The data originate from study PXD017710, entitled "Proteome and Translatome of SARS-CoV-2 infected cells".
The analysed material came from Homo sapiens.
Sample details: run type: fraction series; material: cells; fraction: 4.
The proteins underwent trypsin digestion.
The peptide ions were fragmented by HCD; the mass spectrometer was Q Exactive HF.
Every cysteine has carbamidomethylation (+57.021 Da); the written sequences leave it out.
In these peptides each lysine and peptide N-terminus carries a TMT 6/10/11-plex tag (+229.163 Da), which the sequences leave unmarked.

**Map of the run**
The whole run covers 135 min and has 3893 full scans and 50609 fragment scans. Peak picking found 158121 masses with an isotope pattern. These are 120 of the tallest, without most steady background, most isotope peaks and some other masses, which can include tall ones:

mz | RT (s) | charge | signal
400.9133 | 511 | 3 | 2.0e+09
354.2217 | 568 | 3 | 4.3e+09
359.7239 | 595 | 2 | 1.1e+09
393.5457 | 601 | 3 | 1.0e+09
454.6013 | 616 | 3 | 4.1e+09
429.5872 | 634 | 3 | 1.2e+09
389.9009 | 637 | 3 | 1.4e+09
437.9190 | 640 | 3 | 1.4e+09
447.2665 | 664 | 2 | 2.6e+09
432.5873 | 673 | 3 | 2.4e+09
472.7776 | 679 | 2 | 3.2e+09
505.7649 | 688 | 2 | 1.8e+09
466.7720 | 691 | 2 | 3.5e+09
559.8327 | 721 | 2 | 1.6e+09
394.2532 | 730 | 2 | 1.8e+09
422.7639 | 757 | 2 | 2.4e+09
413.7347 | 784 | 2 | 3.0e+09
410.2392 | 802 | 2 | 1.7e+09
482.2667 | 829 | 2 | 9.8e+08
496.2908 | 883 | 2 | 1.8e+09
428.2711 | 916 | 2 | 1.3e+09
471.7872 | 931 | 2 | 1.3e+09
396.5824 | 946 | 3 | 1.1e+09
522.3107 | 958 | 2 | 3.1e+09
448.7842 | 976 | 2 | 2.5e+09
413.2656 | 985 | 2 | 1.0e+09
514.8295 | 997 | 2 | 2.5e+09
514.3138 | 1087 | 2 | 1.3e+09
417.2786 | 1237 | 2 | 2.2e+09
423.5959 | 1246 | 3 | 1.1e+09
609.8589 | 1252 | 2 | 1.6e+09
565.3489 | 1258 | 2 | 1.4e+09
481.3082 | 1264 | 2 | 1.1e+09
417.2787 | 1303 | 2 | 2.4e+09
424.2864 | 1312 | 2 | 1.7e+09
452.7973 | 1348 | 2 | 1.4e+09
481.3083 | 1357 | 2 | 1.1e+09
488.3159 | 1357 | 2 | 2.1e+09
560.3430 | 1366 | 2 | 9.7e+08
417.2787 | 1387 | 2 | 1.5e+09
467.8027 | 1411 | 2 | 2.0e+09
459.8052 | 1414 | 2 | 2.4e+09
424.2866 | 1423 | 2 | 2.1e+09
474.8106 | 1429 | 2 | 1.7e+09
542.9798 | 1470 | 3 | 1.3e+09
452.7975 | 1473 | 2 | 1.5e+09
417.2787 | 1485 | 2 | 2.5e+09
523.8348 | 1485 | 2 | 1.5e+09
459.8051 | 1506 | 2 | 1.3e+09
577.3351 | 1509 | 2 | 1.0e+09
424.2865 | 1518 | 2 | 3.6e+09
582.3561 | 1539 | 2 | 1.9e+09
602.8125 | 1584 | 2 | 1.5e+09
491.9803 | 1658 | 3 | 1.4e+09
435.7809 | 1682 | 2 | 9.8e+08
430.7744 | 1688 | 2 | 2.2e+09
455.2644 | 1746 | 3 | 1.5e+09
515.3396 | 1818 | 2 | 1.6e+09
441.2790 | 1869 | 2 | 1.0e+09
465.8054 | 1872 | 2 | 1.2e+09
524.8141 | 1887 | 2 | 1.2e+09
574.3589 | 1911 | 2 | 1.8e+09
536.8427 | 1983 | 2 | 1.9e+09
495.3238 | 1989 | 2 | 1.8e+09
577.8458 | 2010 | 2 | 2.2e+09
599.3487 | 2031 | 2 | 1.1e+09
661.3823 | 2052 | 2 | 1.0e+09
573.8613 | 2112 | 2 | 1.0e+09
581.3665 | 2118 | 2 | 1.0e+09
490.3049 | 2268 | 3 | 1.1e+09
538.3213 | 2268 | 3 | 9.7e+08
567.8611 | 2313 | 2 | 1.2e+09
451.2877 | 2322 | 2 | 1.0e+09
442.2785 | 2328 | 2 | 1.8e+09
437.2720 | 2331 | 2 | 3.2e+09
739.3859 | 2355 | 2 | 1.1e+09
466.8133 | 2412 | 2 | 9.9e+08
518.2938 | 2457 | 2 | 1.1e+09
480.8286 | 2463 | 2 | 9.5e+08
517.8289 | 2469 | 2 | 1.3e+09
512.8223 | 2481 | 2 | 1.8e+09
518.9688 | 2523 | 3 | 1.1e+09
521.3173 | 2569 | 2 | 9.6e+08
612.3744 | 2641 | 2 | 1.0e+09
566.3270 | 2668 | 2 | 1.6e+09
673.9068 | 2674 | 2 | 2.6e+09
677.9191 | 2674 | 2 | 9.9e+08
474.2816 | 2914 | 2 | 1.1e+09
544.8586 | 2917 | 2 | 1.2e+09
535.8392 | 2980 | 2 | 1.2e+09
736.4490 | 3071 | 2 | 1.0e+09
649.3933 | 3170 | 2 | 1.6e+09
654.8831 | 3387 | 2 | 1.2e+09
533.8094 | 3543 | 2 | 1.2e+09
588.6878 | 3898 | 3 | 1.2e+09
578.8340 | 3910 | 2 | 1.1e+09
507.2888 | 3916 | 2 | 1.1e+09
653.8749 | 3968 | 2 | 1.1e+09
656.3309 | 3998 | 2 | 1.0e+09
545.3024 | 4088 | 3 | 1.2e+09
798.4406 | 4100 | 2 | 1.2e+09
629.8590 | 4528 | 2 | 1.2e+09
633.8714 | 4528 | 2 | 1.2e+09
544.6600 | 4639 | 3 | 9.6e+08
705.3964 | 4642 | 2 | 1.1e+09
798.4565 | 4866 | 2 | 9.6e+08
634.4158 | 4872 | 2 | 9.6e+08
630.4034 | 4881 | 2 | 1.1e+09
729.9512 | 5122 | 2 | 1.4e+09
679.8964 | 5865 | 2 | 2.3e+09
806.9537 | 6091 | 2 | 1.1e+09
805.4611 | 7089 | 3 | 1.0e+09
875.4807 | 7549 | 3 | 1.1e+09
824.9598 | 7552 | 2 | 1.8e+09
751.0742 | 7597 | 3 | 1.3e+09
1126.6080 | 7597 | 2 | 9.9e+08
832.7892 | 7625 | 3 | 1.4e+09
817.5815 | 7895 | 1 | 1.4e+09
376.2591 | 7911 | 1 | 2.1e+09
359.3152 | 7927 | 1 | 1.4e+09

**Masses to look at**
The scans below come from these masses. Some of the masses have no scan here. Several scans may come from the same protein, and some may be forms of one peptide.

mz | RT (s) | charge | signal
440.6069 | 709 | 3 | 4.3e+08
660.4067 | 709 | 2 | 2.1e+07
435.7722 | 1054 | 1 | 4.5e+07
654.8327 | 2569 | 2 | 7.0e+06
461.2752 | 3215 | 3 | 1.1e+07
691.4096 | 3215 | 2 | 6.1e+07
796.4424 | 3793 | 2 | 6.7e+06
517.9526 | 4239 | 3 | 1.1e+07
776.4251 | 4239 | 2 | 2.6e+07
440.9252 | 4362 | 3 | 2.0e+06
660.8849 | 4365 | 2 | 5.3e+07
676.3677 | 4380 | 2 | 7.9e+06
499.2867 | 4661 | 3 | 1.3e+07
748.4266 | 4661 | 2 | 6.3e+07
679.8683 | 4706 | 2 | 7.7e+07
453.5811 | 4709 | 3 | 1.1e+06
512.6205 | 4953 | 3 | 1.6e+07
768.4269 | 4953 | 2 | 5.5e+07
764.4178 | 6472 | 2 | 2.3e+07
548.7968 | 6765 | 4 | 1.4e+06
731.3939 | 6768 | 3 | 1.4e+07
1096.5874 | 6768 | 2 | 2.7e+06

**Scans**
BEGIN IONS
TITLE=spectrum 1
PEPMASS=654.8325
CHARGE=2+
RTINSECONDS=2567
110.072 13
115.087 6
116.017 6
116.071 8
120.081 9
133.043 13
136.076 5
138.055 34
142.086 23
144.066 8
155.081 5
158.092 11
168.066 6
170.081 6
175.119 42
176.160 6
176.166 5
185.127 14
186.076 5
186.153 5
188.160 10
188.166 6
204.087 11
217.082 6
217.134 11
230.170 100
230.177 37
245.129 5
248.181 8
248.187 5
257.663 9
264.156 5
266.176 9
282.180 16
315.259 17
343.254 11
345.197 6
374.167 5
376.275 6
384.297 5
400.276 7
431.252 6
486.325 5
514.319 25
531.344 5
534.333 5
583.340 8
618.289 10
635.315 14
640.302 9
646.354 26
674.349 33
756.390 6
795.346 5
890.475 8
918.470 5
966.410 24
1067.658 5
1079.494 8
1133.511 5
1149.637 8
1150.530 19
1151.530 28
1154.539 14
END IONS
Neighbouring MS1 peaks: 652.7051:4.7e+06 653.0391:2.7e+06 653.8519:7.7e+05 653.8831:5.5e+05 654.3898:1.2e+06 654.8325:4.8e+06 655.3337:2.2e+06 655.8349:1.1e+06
Peak annotations: y1 +R 175.119, y5 635.315, y6 +C 795.346, y8 +GN 966.410, b1 +I 343.254, b2 +G 400.276, b3 +N 514.319, b4 +C 674.349, b6 +PF 918.470, y1-NH3 158.092, y3-NH3 374.167, y5-NH3 618.289, a1 315.259, a3 486.325, a4 646.354, a6 890.475, F immonium 120.081, C(cam) immonium 133.043, tag ion 230.170
Putative peptide: IGNCPFSQ(+0.98)R (98%)

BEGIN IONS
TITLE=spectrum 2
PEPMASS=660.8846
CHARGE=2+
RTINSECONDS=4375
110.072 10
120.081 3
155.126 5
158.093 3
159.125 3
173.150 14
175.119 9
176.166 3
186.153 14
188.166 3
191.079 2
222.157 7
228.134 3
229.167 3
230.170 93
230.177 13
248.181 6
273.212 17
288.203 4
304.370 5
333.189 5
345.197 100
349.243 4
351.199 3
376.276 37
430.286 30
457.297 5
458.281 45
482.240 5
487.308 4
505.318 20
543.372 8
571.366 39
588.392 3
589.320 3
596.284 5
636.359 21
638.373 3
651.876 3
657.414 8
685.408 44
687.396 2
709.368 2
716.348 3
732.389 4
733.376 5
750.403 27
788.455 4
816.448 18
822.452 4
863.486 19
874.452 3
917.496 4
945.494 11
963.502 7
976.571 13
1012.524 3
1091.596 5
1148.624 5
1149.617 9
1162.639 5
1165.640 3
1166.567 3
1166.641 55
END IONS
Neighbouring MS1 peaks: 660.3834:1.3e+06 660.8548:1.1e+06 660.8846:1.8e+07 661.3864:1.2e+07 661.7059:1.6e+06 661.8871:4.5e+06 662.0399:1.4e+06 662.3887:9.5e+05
Peak annotations: y1 +K 376.276, y2 +E 505.318, y3 +M 636.359, y4 +N 750.403, y5 +L 863.486, y6 +I 976.571, b1 +D 345.197, b2 +I 458.281, b3 +L 571.366, b4 +N 685.408, b5 +M 816.448, b6 +E 945.494, y2-H2O 487.308, y4-H2O 732.389, y4-NH3 733.376, a2 430.286, a3 543.372, a4 657.414, a5 788.455, a6 917.496, prec-H2O++ 651.876, int LN 228.134, tag ion 230.170
Putative peptide: DILNMEK (99%)

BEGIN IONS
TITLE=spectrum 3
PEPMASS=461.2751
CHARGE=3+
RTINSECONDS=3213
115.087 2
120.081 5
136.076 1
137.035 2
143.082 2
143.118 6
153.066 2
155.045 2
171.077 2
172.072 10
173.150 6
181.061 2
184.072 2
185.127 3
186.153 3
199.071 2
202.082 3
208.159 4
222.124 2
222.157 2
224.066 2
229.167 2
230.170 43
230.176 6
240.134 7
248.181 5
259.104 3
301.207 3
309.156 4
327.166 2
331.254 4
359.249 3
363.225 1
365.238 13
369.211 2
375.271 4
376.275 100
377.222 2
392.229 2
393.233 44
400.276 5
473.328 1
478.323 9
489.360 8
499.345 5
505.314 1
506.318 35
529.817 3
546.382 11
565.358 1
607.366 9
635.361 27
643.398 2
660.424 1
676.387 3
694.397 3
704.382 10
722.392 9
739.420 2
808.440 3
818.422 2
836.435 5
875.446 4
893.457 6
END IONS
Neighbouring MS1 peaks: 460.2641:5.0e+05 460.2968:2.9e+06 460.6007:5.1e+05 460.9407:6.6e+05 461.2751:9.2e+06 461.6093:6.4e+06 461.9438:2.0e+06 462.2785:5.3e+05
Peak annotations: y1 +K 376.275, y2 +I 489.360, y3 +G 546.382, y4 +N 660.424, b1 +Y 393.233, b2 +L 506.318, b3 +E 635.361, b4 +S 722.392, b5 +N 836.435, b6 +G 893.457, y1-NH3 359.249, y4-NH3 643.398, b4-H2O 704.382, b5-H2O 818.422, b6-H2O 875.446, a1 365.238, a2 478.323, a3 607.366, a4 694.397, a5 808.440, int NG 172.072, int SN-H2O 184.072, int SN 202.082, int SNG 259.104, Y immonium 136.076, tag ion 230.170
Putative peptide: YLESNGIK (99%)

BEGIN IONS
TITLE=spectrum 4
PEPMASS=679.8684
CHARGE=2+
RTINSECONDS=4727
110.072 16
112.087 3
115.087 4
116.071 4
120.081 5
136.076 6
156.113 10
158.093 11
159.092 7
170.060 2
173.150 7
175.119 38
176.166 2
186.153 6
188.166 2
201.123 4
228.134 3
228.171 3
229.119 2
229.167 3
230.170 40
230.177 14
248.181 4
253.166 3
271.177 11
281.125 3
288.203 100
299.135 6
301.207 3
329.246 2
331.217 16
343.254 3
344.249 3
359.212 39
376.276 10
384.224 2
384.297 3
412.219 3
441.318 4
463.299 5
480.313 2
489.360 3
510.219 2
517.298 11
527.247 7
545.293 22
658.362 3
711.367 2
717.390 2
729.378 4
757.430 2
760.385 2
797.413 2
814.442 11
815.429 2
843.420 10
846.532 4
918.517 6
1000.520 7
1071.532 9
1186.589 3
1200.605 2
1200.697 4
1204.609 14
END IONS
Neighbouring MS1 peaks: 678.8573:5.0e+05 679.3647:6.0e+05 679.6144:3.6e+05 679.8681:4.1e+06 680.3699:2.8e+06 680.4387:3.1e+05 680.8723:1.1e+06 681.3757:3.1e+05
Peak annotations: y1 +R 175.119, y2 +L 288.203, y6 717.390, y7 +P 814.442, y8 +W 1000.520, b1 +E 359.212, b2 +W 545.293, b4 +PS 729.378, b5 +N 843.420, b7 +LD 1071.532, y1-NH3 158.093, y2-NH3 271.177, y7-NH3 797.413, b4-H2O 711.367, a1 331.217, a2 517.298, a5 815.429, int LD-CO 201.123, int NL 228.134, int LD 229.119, int PSN-H2O 281.125, int PSN 299.135, int PSNL 412.219, int PSNLD 527.247, R-NH3 immonium 112.087, W immonium 159.092, tag ion 230.170
Putative peptide: EWPSNLDLR (99%)

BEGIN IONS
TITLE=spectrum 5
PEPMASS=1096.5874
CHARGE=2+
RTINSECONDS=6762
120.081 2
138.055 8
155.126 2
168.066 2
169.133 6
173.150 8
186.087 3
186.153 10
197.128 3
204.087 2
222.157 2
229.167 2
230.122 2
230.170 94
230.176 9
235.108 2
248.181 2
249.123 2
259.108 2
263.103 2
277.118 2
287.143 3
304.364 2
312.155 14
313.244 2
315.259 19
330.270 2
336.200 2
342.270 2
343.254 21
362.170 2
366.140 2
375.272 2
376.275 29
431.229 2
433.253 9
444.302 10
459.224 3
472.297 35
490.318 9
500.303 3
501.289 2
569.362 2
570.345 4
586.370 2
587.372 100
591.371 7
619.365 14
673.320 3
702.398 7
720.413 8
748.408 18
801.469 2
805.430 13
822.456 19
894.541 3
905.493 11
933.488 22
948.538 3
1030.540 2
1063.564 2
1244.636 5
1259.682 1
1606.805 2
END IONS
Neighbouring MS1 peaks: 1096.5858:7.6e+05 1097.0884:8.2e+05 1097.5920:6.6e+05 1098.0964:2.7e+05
Peak annotations: y1 +K 376.275, y2 +N 490.318, y3 +P 587.372, y4 +D 702.398, y5 +V 801.469, y6 +F 948.538, y7 +D 1063.564, y9 +PV 1259.682, b1 +I 343.254, b2 +E 472.297, b3 +F 619.365, b4 +E 748.408, b5 +G 805.430, b6 +Q 933.488, b7 +P 1030.540, b9 +VD 1244.636, y3-H2O 569.362, y3-NH3 570.345, a1 315.259, a2 444.302, a3 591.371, a4 720.413, a6 905.493, int PV-CO 169.133, int GQ 186.087, int PV 197.128, int DF-CO 235.108, int EF-CO 249.123, int EF-H2O 259.108, int DF 263.103, int EF 277.118, int PVD 312.155, int VDF 362.170, int PVDF 459.224, int PVDFVD 673.320, F immonium 120.081, tag ion 230.170
Putative peptide: IEFEGQPVDFVDPNK (99%)

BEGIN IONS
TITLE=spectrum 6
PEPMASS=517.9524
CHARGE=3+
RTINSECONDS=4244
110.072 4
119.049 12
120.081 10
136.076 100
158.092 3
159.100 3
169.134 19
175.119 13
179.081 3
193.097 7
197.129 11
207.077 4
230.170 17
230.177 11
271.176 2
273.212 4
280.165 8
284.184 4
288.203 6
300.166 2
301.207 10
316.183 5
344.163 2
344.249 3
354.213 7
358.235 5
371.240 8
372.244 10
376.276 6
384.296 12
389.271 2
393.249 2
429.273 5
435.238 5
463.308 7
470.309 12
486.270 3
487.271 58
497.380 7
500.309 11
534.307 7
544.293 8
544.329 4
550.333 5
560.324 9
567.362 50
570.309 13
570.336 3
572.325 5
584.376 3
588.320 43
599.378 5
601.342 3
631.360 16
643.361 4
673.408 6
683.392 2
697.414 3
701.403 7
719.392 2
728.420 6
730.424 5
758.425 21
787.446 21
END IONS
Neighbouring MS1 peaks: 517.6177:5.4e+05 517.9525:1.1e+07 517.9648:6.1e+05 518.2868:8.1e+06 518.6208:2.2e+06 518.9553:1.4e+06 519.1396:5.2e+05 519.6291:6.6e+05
Peak annotations: y1 +R 175.119, y2 +I 288.203, y3 +M(+15.99) 435.238, y4 +V 534.307, y5 +P 631.360, y5++ 316.183, b1 +A 301.207, b2 +A 372.244, b3 +D 487.271, b4 +T 588.320, b5 +I 701.403, b6 +G 758.425, y1-NH3 158.092, y2-NH3 271.176, y3-CH4SO 371.240, y4-CH4SO 470.309, y5-CH4SO 567.362, y5-CH4SO++ 284.184, y6-CH4SO 730.424, y7-CH4SO 787.446, b4-H2O 570.309, b5-H2O 683.392, a1 273.212, a2 344.249, a4 560.324, a5 673.408, int PV-CO 169.134, int PV 197.129, int PVM(+15.99) 344.163, Y immonium 136.076, tag ion 230.170
Putative peptide: AADTIGYPVM(+15.99)IR (99%)

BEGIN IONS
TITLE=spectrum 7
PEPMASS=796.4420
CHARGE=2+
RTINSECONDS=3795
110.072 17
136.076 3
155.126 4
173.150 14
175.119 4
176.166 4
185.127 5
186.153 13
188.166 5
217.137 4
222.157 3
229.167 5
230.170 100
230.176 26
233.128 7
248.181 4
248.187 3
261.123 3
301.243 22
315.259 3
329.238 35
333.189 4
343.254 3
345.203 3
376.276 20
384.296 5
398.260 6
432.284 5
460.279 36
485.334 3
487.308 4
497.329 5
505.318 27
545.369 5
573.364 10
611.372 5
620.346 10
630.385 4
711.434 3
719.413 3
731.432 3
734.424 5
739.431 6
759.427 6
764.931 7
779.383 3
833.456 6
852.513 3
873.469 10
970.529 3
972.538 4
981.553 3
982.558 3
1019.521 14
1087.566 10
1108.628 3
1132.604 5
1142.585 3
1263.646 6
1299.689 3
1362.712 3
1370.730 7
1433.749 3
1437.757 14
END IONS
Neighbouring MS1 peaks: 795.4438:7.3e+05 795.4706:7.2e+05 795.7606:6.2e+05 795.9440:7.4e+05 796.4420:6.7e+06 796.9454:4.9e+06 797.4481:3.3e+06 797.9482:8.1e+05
Peak annotations: y1 +K 376.276, y2 +E 505.318, y3 +D 620.346, y4 +V 719.413, y5 +N 833.456, y7 +GE 1019.521, y8 +I 1132.604, y9 +M 1263.646, b1 +V 329.238, b2 +M 460.279, b3 +I 573.364, b4 +G 630.385, b5 +E 759.427, b6 +N 873.469, b7 +V 972.538, b8 +D 1087.566, y2-H2O 487.308, a1 301.243, a2 432.284, a3 545.369, a5 731.432, tag ion 230.170
Putative peptide: VMIGENVDEK (99%)

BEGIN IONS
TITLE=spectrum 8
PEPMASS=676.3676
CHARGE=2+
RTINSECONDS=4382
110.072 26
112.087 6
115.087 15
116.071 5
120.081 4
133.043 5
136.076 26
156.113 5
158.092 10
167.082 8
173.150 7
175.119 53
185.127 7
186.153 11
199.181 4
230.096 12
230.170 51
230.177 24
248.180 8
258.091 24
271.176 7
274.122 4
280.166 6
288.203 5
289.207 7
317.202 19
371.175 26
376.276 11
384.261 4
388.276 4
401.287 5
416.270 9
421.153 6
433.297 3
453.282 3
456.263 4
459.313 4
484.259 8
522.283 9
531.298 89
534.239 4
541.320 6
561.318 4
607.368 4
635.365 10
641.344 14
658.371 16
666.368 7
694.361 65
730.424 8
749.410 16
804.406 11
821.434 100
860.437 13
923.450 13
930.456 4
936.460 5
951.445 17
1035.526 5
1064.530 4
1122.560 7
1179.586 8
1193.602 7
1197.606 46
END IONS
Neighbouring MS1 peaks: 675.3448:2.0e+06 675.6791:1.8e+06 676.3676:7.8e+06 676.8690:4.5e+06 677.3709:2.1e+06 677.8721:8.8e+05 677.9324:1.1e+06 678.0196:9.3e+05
Peak annotations: y1 +R 175.119, y2 +L 288.203, y3 +L 401.287, y4 +C 561.318, y5 +P 658.371, y6 +Y 821.434, y7 +D 936.460, y8 +V 1035.526, b1 +S 317.202, b2 +V 416.270, b3 +D 531.298, b4 +Y 694.361, b6 +PC 951.445, b7 +L 1064.530, y1-NH3 158.092, y2-NH3 271.176, y3-NH3 384.261, y5-NH3 641.344, y6-NH3 804.406, a1 289.207, a2 388.276, a4 666.368, a6 923.450, int PC-CO 230.096, int PC 258.091, int CL 274.122, int PCL 371.175, int YPC 421.153, int PCLL 484.259, int YPCL 534.239, R-NH3 immonium 112.087, C(cam) immonium 133.043, Y immonium 136.076, tag ion 230.170
Putative peptide: SVDYPCLLR (99%)

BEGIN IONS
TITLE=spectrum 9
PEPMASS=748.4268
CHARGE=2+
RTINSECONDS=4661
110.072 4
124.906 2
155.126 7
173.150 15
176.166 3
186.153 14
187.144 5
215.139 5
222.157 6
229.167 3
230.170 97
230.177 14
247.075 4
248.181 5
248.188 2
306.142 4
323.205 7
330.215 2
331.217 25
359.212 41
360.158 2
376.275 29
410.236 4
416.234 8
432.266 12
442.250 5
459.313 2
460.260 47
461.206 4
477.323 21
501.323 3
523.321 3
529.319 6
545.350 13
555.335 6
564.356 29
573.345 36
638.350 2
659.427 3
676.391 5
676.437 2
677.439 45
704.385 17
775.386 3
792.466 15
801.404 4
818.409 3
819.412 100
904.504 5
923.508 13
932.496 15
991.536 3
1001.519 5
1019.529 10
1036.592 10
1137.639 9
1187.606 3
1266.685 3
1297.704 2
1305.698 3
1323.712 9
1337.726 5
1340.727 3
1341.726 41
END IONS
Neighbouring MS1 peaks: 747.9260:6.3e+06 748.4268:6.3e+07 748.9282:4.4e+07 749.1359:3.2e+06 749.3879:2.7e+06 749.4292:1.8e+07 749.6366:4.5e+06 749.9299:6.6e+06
Peak annotations: y1 +K 376.275, y2 +T 477.323, y3 +S 564.356, y4 +L 677.439, y5 +D 792.466, y6 +M 923.508, y7 +L 1036.592, y8 +T 1137.639, b1 +E 359.212, b2 +T 460.260, b3 +L 573.345, b4 +M 704.385, b5 +D 819.412, b6 +L 932.496, b7 +S 1019.529, y2-H2O 459.313, y4-H2O 659.427, y4-H2O++ 330.215, b2-H2O 442.250, b3-H2O 555.335, b5-H2O 801.404, b7-H2O 1001.519, a1 331.217, a2 432.266, a3 545.350, a4 676.391, a6 904.504, a7 991.536, int TL-CO 187.144, int TL 215.139, int MD 247.075, int LMD 360.158, int TLMD 461.206, tag ion 230.170
Putative peptide: ETLMDLSTK (99%)

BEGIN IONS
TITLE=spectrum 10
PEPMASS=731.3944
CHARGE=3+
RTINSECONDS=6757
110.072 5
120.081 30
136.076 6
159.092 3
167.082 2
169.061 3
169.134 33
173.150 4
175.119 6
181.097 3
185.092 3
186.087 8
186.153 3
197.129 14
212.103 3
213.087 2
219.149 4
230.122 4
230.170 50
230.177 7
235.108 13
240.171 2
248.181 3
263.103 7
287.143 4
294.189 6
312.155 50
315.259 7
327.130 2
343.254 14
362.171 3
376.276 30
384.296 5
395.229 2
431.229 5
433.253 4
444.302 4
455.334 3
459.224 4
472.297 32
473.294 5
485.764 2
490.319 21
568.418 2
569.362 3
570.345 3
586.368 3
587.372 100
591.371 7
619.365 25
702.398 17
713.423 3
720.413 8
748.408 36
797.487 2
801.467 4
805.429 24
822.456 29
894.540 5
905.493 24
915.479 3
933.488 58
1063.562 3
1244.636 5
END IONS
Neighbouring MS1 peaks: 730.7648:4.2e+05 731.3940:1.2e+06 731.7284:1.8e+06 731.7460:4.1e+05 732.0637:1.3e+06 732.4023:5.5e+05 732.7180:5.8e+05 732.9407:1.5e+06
Same neutral mass as scan 5, at another charge and at about the same time. Shared peaks include that scan's b6, b9, y1, y2, y3, y4, y5 and y7.
Peak annotations: y1 +K 376.276, y2 +N 490.319, y3 +P 587.372, y3++ 294.189, y4 +D 702.398, y5 +V 801.467, y7 +DF 1063.562, b1 +I 343.254, b2 +E 472.297, b3 +F 619.365, b4 +E 748.408, b5 +G 805.429, b6 +Q 933.488, b9 +PVD 1244.636, y2-NH3 473.294, y3-H2O 569.362, y3-NH3 570.345, b6-H2O 915.479, a1 315.259, a2 444.302, a3 591.371, a4 720.413, a6 905.493, int PV-CO 169.134, int DP-CO 185.092, int GQ 186.087, int PV 197.129, int PN 212.103, int DP 213.087, int DF-CO 235.108, int DF 263.103, int PVD 312.155, int DPN 327.130, int VDF 362.171, int PVDF 459.224, F immonium 120.081, tag ion 230.170
Putative peptide: IEFEGQPVDFVDPNK (99%)

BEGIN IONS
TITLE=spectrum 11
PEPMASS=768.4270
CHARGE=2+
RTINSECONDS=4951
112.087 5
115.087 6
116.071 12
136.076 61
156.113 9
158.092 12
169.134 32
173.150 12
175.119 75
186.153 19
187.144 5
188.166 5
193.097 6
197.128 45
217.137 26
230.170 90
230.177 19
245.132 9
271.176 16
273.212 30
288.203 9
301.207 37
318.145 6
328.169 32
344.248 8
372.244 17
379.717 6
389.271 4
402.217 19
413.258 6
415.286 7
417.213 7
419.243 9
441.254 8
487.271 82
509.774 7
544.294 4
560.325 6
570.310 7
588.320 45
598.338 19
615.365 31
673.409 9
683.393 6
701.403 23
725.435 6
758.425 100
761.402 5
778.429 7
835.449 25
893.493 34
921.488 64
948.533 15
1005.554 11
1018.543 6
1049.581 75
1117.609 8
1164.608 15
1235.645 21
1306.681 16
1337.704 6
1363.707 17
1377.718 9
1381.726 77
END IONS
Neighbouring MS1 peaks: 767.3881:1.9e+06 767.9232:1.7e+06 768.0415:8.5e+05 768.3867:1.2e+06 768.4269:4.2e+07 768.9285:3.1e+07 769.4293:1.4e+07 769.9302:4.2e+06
Against scan 6, the neutral mass is about 16.00 Da lighter. Recurring here: that scan's b1, b2, b3, b4, b5, b6, y1 and y2. Shifted by that mass: that scan's y3 to 419.243, y5 to 615.365.
Peak annotations: y1 +R 175.119, y2 +I 288.203, y3 +M 419.243, y5 +PV 615.365, y6 +Y 778.429, y7 +G 835.449, y8 +I 948.533, y9 +T 1049.581, y10 +D 1164.608, y11 +A 1235.645, b1 +A 301.207, b2 +A 372.244, b3 +D 487.271, b4 +T 588.320, b5 +I 701.403, b6 +G 758.425, b7 +Y 921.488, b8 +P 1018.543, b9 +V 1117.609, y1-NH3 158.092, y2-NH3 271.176, y3-NH3 402.217, y5-NH3 598.338, y6-NH3 761.402, b4-H2O 570.310, b5-H2O 683.393, a1 273.212, a2 344.248, a4 560.325, a5 673.409, a7 893.493, int PV-CO 169.134, int PV 197.128, int MI-CO 217.137, int MI 245.132, int GYP 318.145, int PVM 328.169, int GYPV 417.213, int PVMI 441.254, R-NH3 immonium 112.087, Y immonium 136.076, tag ion 230.170
Putative peptide: AADTIGYPVMIR (99%)

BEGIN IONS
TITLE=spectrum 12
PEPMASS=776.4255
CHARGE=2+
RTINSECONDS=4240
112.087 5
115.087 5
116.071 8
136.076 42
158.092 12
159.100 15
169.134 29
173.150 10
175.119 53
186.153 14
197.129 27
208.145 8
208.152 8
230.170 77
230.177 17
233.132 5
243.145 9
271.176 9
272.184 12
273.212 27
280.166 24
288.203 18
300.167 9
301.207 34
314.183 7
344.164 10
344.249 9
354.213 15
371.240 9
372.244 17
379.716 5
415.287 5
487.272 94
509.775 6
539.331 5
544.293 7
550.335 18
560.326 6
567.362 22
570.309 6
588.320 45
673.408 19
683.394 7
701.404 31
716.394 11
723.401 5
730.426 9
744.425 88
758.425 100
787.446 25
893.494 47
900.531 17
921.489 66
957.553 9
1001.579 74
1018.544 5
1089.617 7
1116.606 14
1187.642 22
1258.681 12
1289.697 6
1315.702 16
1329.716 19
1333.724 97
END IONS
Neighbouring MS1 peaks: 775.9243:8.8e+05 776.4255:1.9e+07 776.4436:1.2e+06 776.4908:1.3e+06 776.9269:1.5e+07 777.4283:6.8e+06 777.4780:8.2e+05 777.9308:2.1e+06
The same neutral mass as scan 6, at another charge and at about the same time. Shared peaks include scan 6's b1, b2, b3, b4, b5, b6, y1 and y2.
Peak annotations: y1 +R 175.119, y2 +I 288.203, b1 +A 301.207, b2 +A 372.244, b3 +D 487.272, b4 +T 588.320, b5 +I 701.404, b6 +G 758.425, b7 +Y 921.489, b8 +P 1018.544, y1-NH3 158.092, y2-NH3 271.176, y3-CH4SO 371.240, y5-CH4SO 567.362, y7-CH4SO 787.446, y8-CH4SO 900.531, y9-CH4SO 1001.579, y10-CH4SO 1116.606, y11-CH4SO 1187.642, b4-H2O 570.309, b5-H2O 683.394, a1 273.212, a2 344.249, a4 560.326, a5 673.408, a6 730.426, a7 893.494, prec-CH4SO++ 744.425, int PVM(+15.99) 344.164, R-NH3 immonium 112.087, Y immonium 136.076, tag ion 230.170
Putative peptide: AADTIGYPVM(+15.99)IR (99%)

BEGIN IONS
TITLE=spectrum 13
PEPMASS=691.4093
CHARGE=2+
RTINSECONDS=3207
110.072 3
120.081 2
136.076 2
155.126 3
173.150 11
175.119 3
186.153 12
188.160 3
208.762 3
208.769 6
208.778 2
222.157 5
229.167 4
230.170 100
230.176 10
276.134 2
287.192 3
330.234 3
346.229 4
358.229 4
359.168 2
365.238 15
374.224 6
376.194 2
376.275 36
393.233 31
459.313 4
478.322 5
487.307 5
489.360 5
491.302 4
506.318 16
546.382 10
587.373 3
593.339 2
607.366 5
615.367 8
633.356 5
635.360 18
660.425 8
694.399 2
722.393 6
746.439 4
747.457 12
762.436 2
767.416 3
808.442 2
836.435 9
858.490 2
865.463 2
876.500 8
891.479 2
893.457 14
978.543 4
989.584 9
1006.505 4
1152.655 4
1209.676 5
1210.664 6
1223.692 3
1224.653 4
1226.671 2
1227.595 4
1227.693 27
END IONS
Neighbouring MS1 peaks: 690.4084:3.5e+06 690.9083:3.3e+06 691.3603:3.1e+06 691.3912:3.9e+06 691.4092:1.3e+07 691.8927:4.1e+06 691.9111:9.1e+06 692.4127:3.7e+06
Same neutral mass as scan 3, in a different charge state and at about the same time. The peaks in common include scan 3's b3, b4, b5, b6, y1, y2, y3 and y4.
Peak annotations: y1 +K 376.275, y2 +I 489.360, y3 +G 546.382, y4 +N 660.425, y5 +S 747.457, y6 +E 876.500, y7 +L 989.584, b1 +Y 393.233, b2 +L 506.318, b3 +E 635.360, b4 +S 722.393, b5 +N 836.435, b6 +G 893.457, y6-H2O 858.490, a1 365.238, a2 478.322, a3 607.366, a4 694.399, a5 808.442, a6 865.463, Y immonium 136.076, tag ion 230.170
Putative peptide: YLESNGIK (99%)

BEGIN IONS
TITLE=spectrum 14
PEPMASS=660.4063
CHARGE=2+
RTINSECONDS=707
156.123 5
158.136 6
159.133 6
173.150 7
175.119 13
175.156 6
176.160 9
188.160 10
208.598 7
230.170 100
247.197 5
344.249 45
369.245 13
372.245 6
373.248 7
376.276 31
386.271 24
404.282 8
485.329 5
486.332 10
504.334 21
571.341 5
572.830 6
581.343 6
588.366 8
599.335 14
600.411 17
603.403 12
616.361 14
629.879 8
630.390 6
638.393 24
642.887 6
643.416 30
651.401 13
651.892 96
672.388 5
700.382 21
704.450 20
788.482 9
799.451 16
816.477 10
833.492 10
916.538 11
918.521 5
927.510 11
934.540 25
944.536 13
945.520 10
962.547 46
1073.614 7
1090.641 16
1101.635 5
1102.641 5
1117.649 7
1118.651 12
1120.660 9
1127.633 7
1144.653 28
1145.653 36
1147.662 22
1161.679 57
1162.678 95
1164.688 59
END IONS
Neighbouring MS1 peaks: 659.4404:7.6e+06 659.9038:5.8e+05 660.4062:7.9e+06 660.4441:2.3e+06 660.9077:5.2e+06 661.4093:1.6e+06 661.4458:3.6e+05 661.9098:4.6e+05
Peak annotations: y1 +K 376.276, y2 +Q 504.334, y3 +V 603.403, y4 +T 704.450, y5 +E 833.492, y6 +T 934.540, b1 +R 386.271, b3 +TE 616.361, b5 +TV 816.477, b6 +Q 944.536, y6-H2O 916.538, b3-NH3 599.335, b4-NH3 700.382, b5-NH3 799.451, b6-NH3 927.510, a3 588.366, a5 788.482, prec-H2O++ 651.401, prec-NH3++ 651.892, tag ion 230.170
Putative peptide: RTETVQK (99%)

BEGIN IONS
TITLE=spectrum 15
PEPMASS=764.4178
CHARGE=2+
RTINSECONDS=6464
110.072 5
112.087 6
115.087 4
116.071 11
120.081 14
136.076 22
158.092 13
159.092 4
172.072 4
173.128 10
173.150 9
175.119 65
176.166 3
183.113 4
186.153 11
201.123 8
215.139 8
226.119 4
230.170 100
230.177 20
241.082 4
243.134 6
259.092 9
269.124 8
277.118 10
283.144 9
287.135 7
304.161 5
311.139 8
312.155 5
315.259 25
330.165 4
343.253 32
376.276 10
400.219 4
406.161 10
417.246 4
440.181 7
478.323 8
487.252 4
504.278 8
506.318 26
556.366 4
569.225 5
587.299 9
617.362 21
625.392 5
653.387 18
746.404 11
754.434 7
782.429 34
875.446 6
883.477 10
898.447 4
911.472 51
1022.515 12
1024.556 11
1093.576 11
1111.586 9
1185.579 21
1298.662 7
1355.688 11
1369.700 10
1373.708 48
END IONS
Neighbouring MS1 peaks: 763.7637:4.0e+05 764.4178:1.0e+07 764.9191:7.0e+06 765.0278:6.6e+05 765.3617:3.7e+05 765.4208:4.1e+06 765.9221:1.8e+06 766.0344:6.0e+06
Peak annotations: y1 +R 175.119, y2 +E 304.161, y3 +L 417.246, y4 +S 504.278, y5 +L 617.362, y6 +E 746.404, y7 +E 875.446, y8 +F 1022.515, y9 +Y 1185.579, b1 +L 343.253, b2 +Y 506.318, b3 +F 653.387, b4 +E 782.429, b5 +E 911.472, b6 +L 1024.556, b7 +S 1111.586, y1-NH3 158.092, y2-NH3 287.135, y3-NH3 400.219, y4-NH3 487.252, b7-H2O 1093.576, a1 315.259, a2 478.323, a3 625.392, a4 754.434, a5 883.477, int LS-CO 173.128, int LS-H2O 183.113, int LS 201.123, int EL-CO 215.139, int EE-H2O 241.082, int EL 243.134, int EE 259.092, int FE 277.118, int YF-CO 283.144, int YF 311.139, int ELS-H2O 312.155, int ELS 330.165, int FEE 406.161, int YFE 440.181, int YFEE 569.225, R-NH3 immonium 112.087, F immonium 120.081, Y immonium 136.076, tag ion 230.170
Putative peptide: LYFEELSLER (99%)

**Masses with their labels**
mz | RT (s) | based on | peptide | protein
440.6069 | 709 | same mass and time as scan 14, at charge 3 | RTETVQK | CLIC1
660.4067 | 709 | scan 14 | RTETVQK | CLIC1
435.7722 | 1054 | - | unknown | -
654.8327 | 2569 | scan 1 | IGNCPFSQ(+0.98)R | CLIC1 (or a close relative)
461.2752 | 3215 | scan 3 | YLESNGIK | CPS1
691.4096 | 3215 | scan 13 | YLESNGIK | CPS1
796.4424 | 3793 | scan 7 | VMIGENVDEK | CPS1
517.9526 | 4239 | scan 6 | AADTIGYPVM(+15.99)IR | CPS1
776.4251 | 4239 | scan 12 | AADTIGYPVM(+15.99)IR | CPS1
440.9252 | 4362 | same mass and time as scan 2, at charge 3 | DILNMEK | CPS1
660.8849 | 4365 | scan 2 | DILNMEK | CPS1
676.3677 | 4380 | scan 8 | SVDYPCLLR | CPS1
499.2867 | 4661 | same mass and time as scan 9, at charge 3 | ETLMDLSTK | CPS1
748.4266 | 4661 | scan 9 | ETLMDLSTK | CPS1
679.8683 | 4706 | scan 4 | EWPSNLDLR | CPS1
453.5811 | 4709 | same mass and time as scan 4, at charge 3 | EWPSNLDLR | CPS1
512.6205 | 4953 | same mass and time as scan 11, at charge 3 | AADTIGYPVMIR | CPS1
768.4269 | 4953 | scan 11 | AADTIGYPVMIR | CPS1
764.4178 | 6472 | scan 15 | LYFEELSLER | CPS1
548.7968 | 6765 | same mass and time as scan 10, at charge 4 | IEFEGQPVDFVDPNK | CPS1
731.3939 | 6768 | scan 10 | IEFEGQPVDFVDPNK | CPS1
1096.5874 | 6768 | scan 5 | IEFEGQPVDFVDPNK | CPS1

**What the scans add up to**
- Scans 1 and 14: 2 peptides of Chloride intracellular channel protein 1 (CLIC1, O00299). These scans cover residues 21-29 and 51-57 of its 241 residues. 1 of the peptides could also come from a close relative.
- Scans 2, 3, 4, 5, 6, 7, 8, 9, 10, 11, 12, 13 and 15: 9 peptides of Carbamoyl-phosphate synthase [ammonia], mitochondrial (CPS1, P31327). These scans cover residues 120-127, 183-197, 576-587, 604-612, 832-840, 883-889, 1030-1039, 1121-1129 and 1282-1291 of its 1500 residues.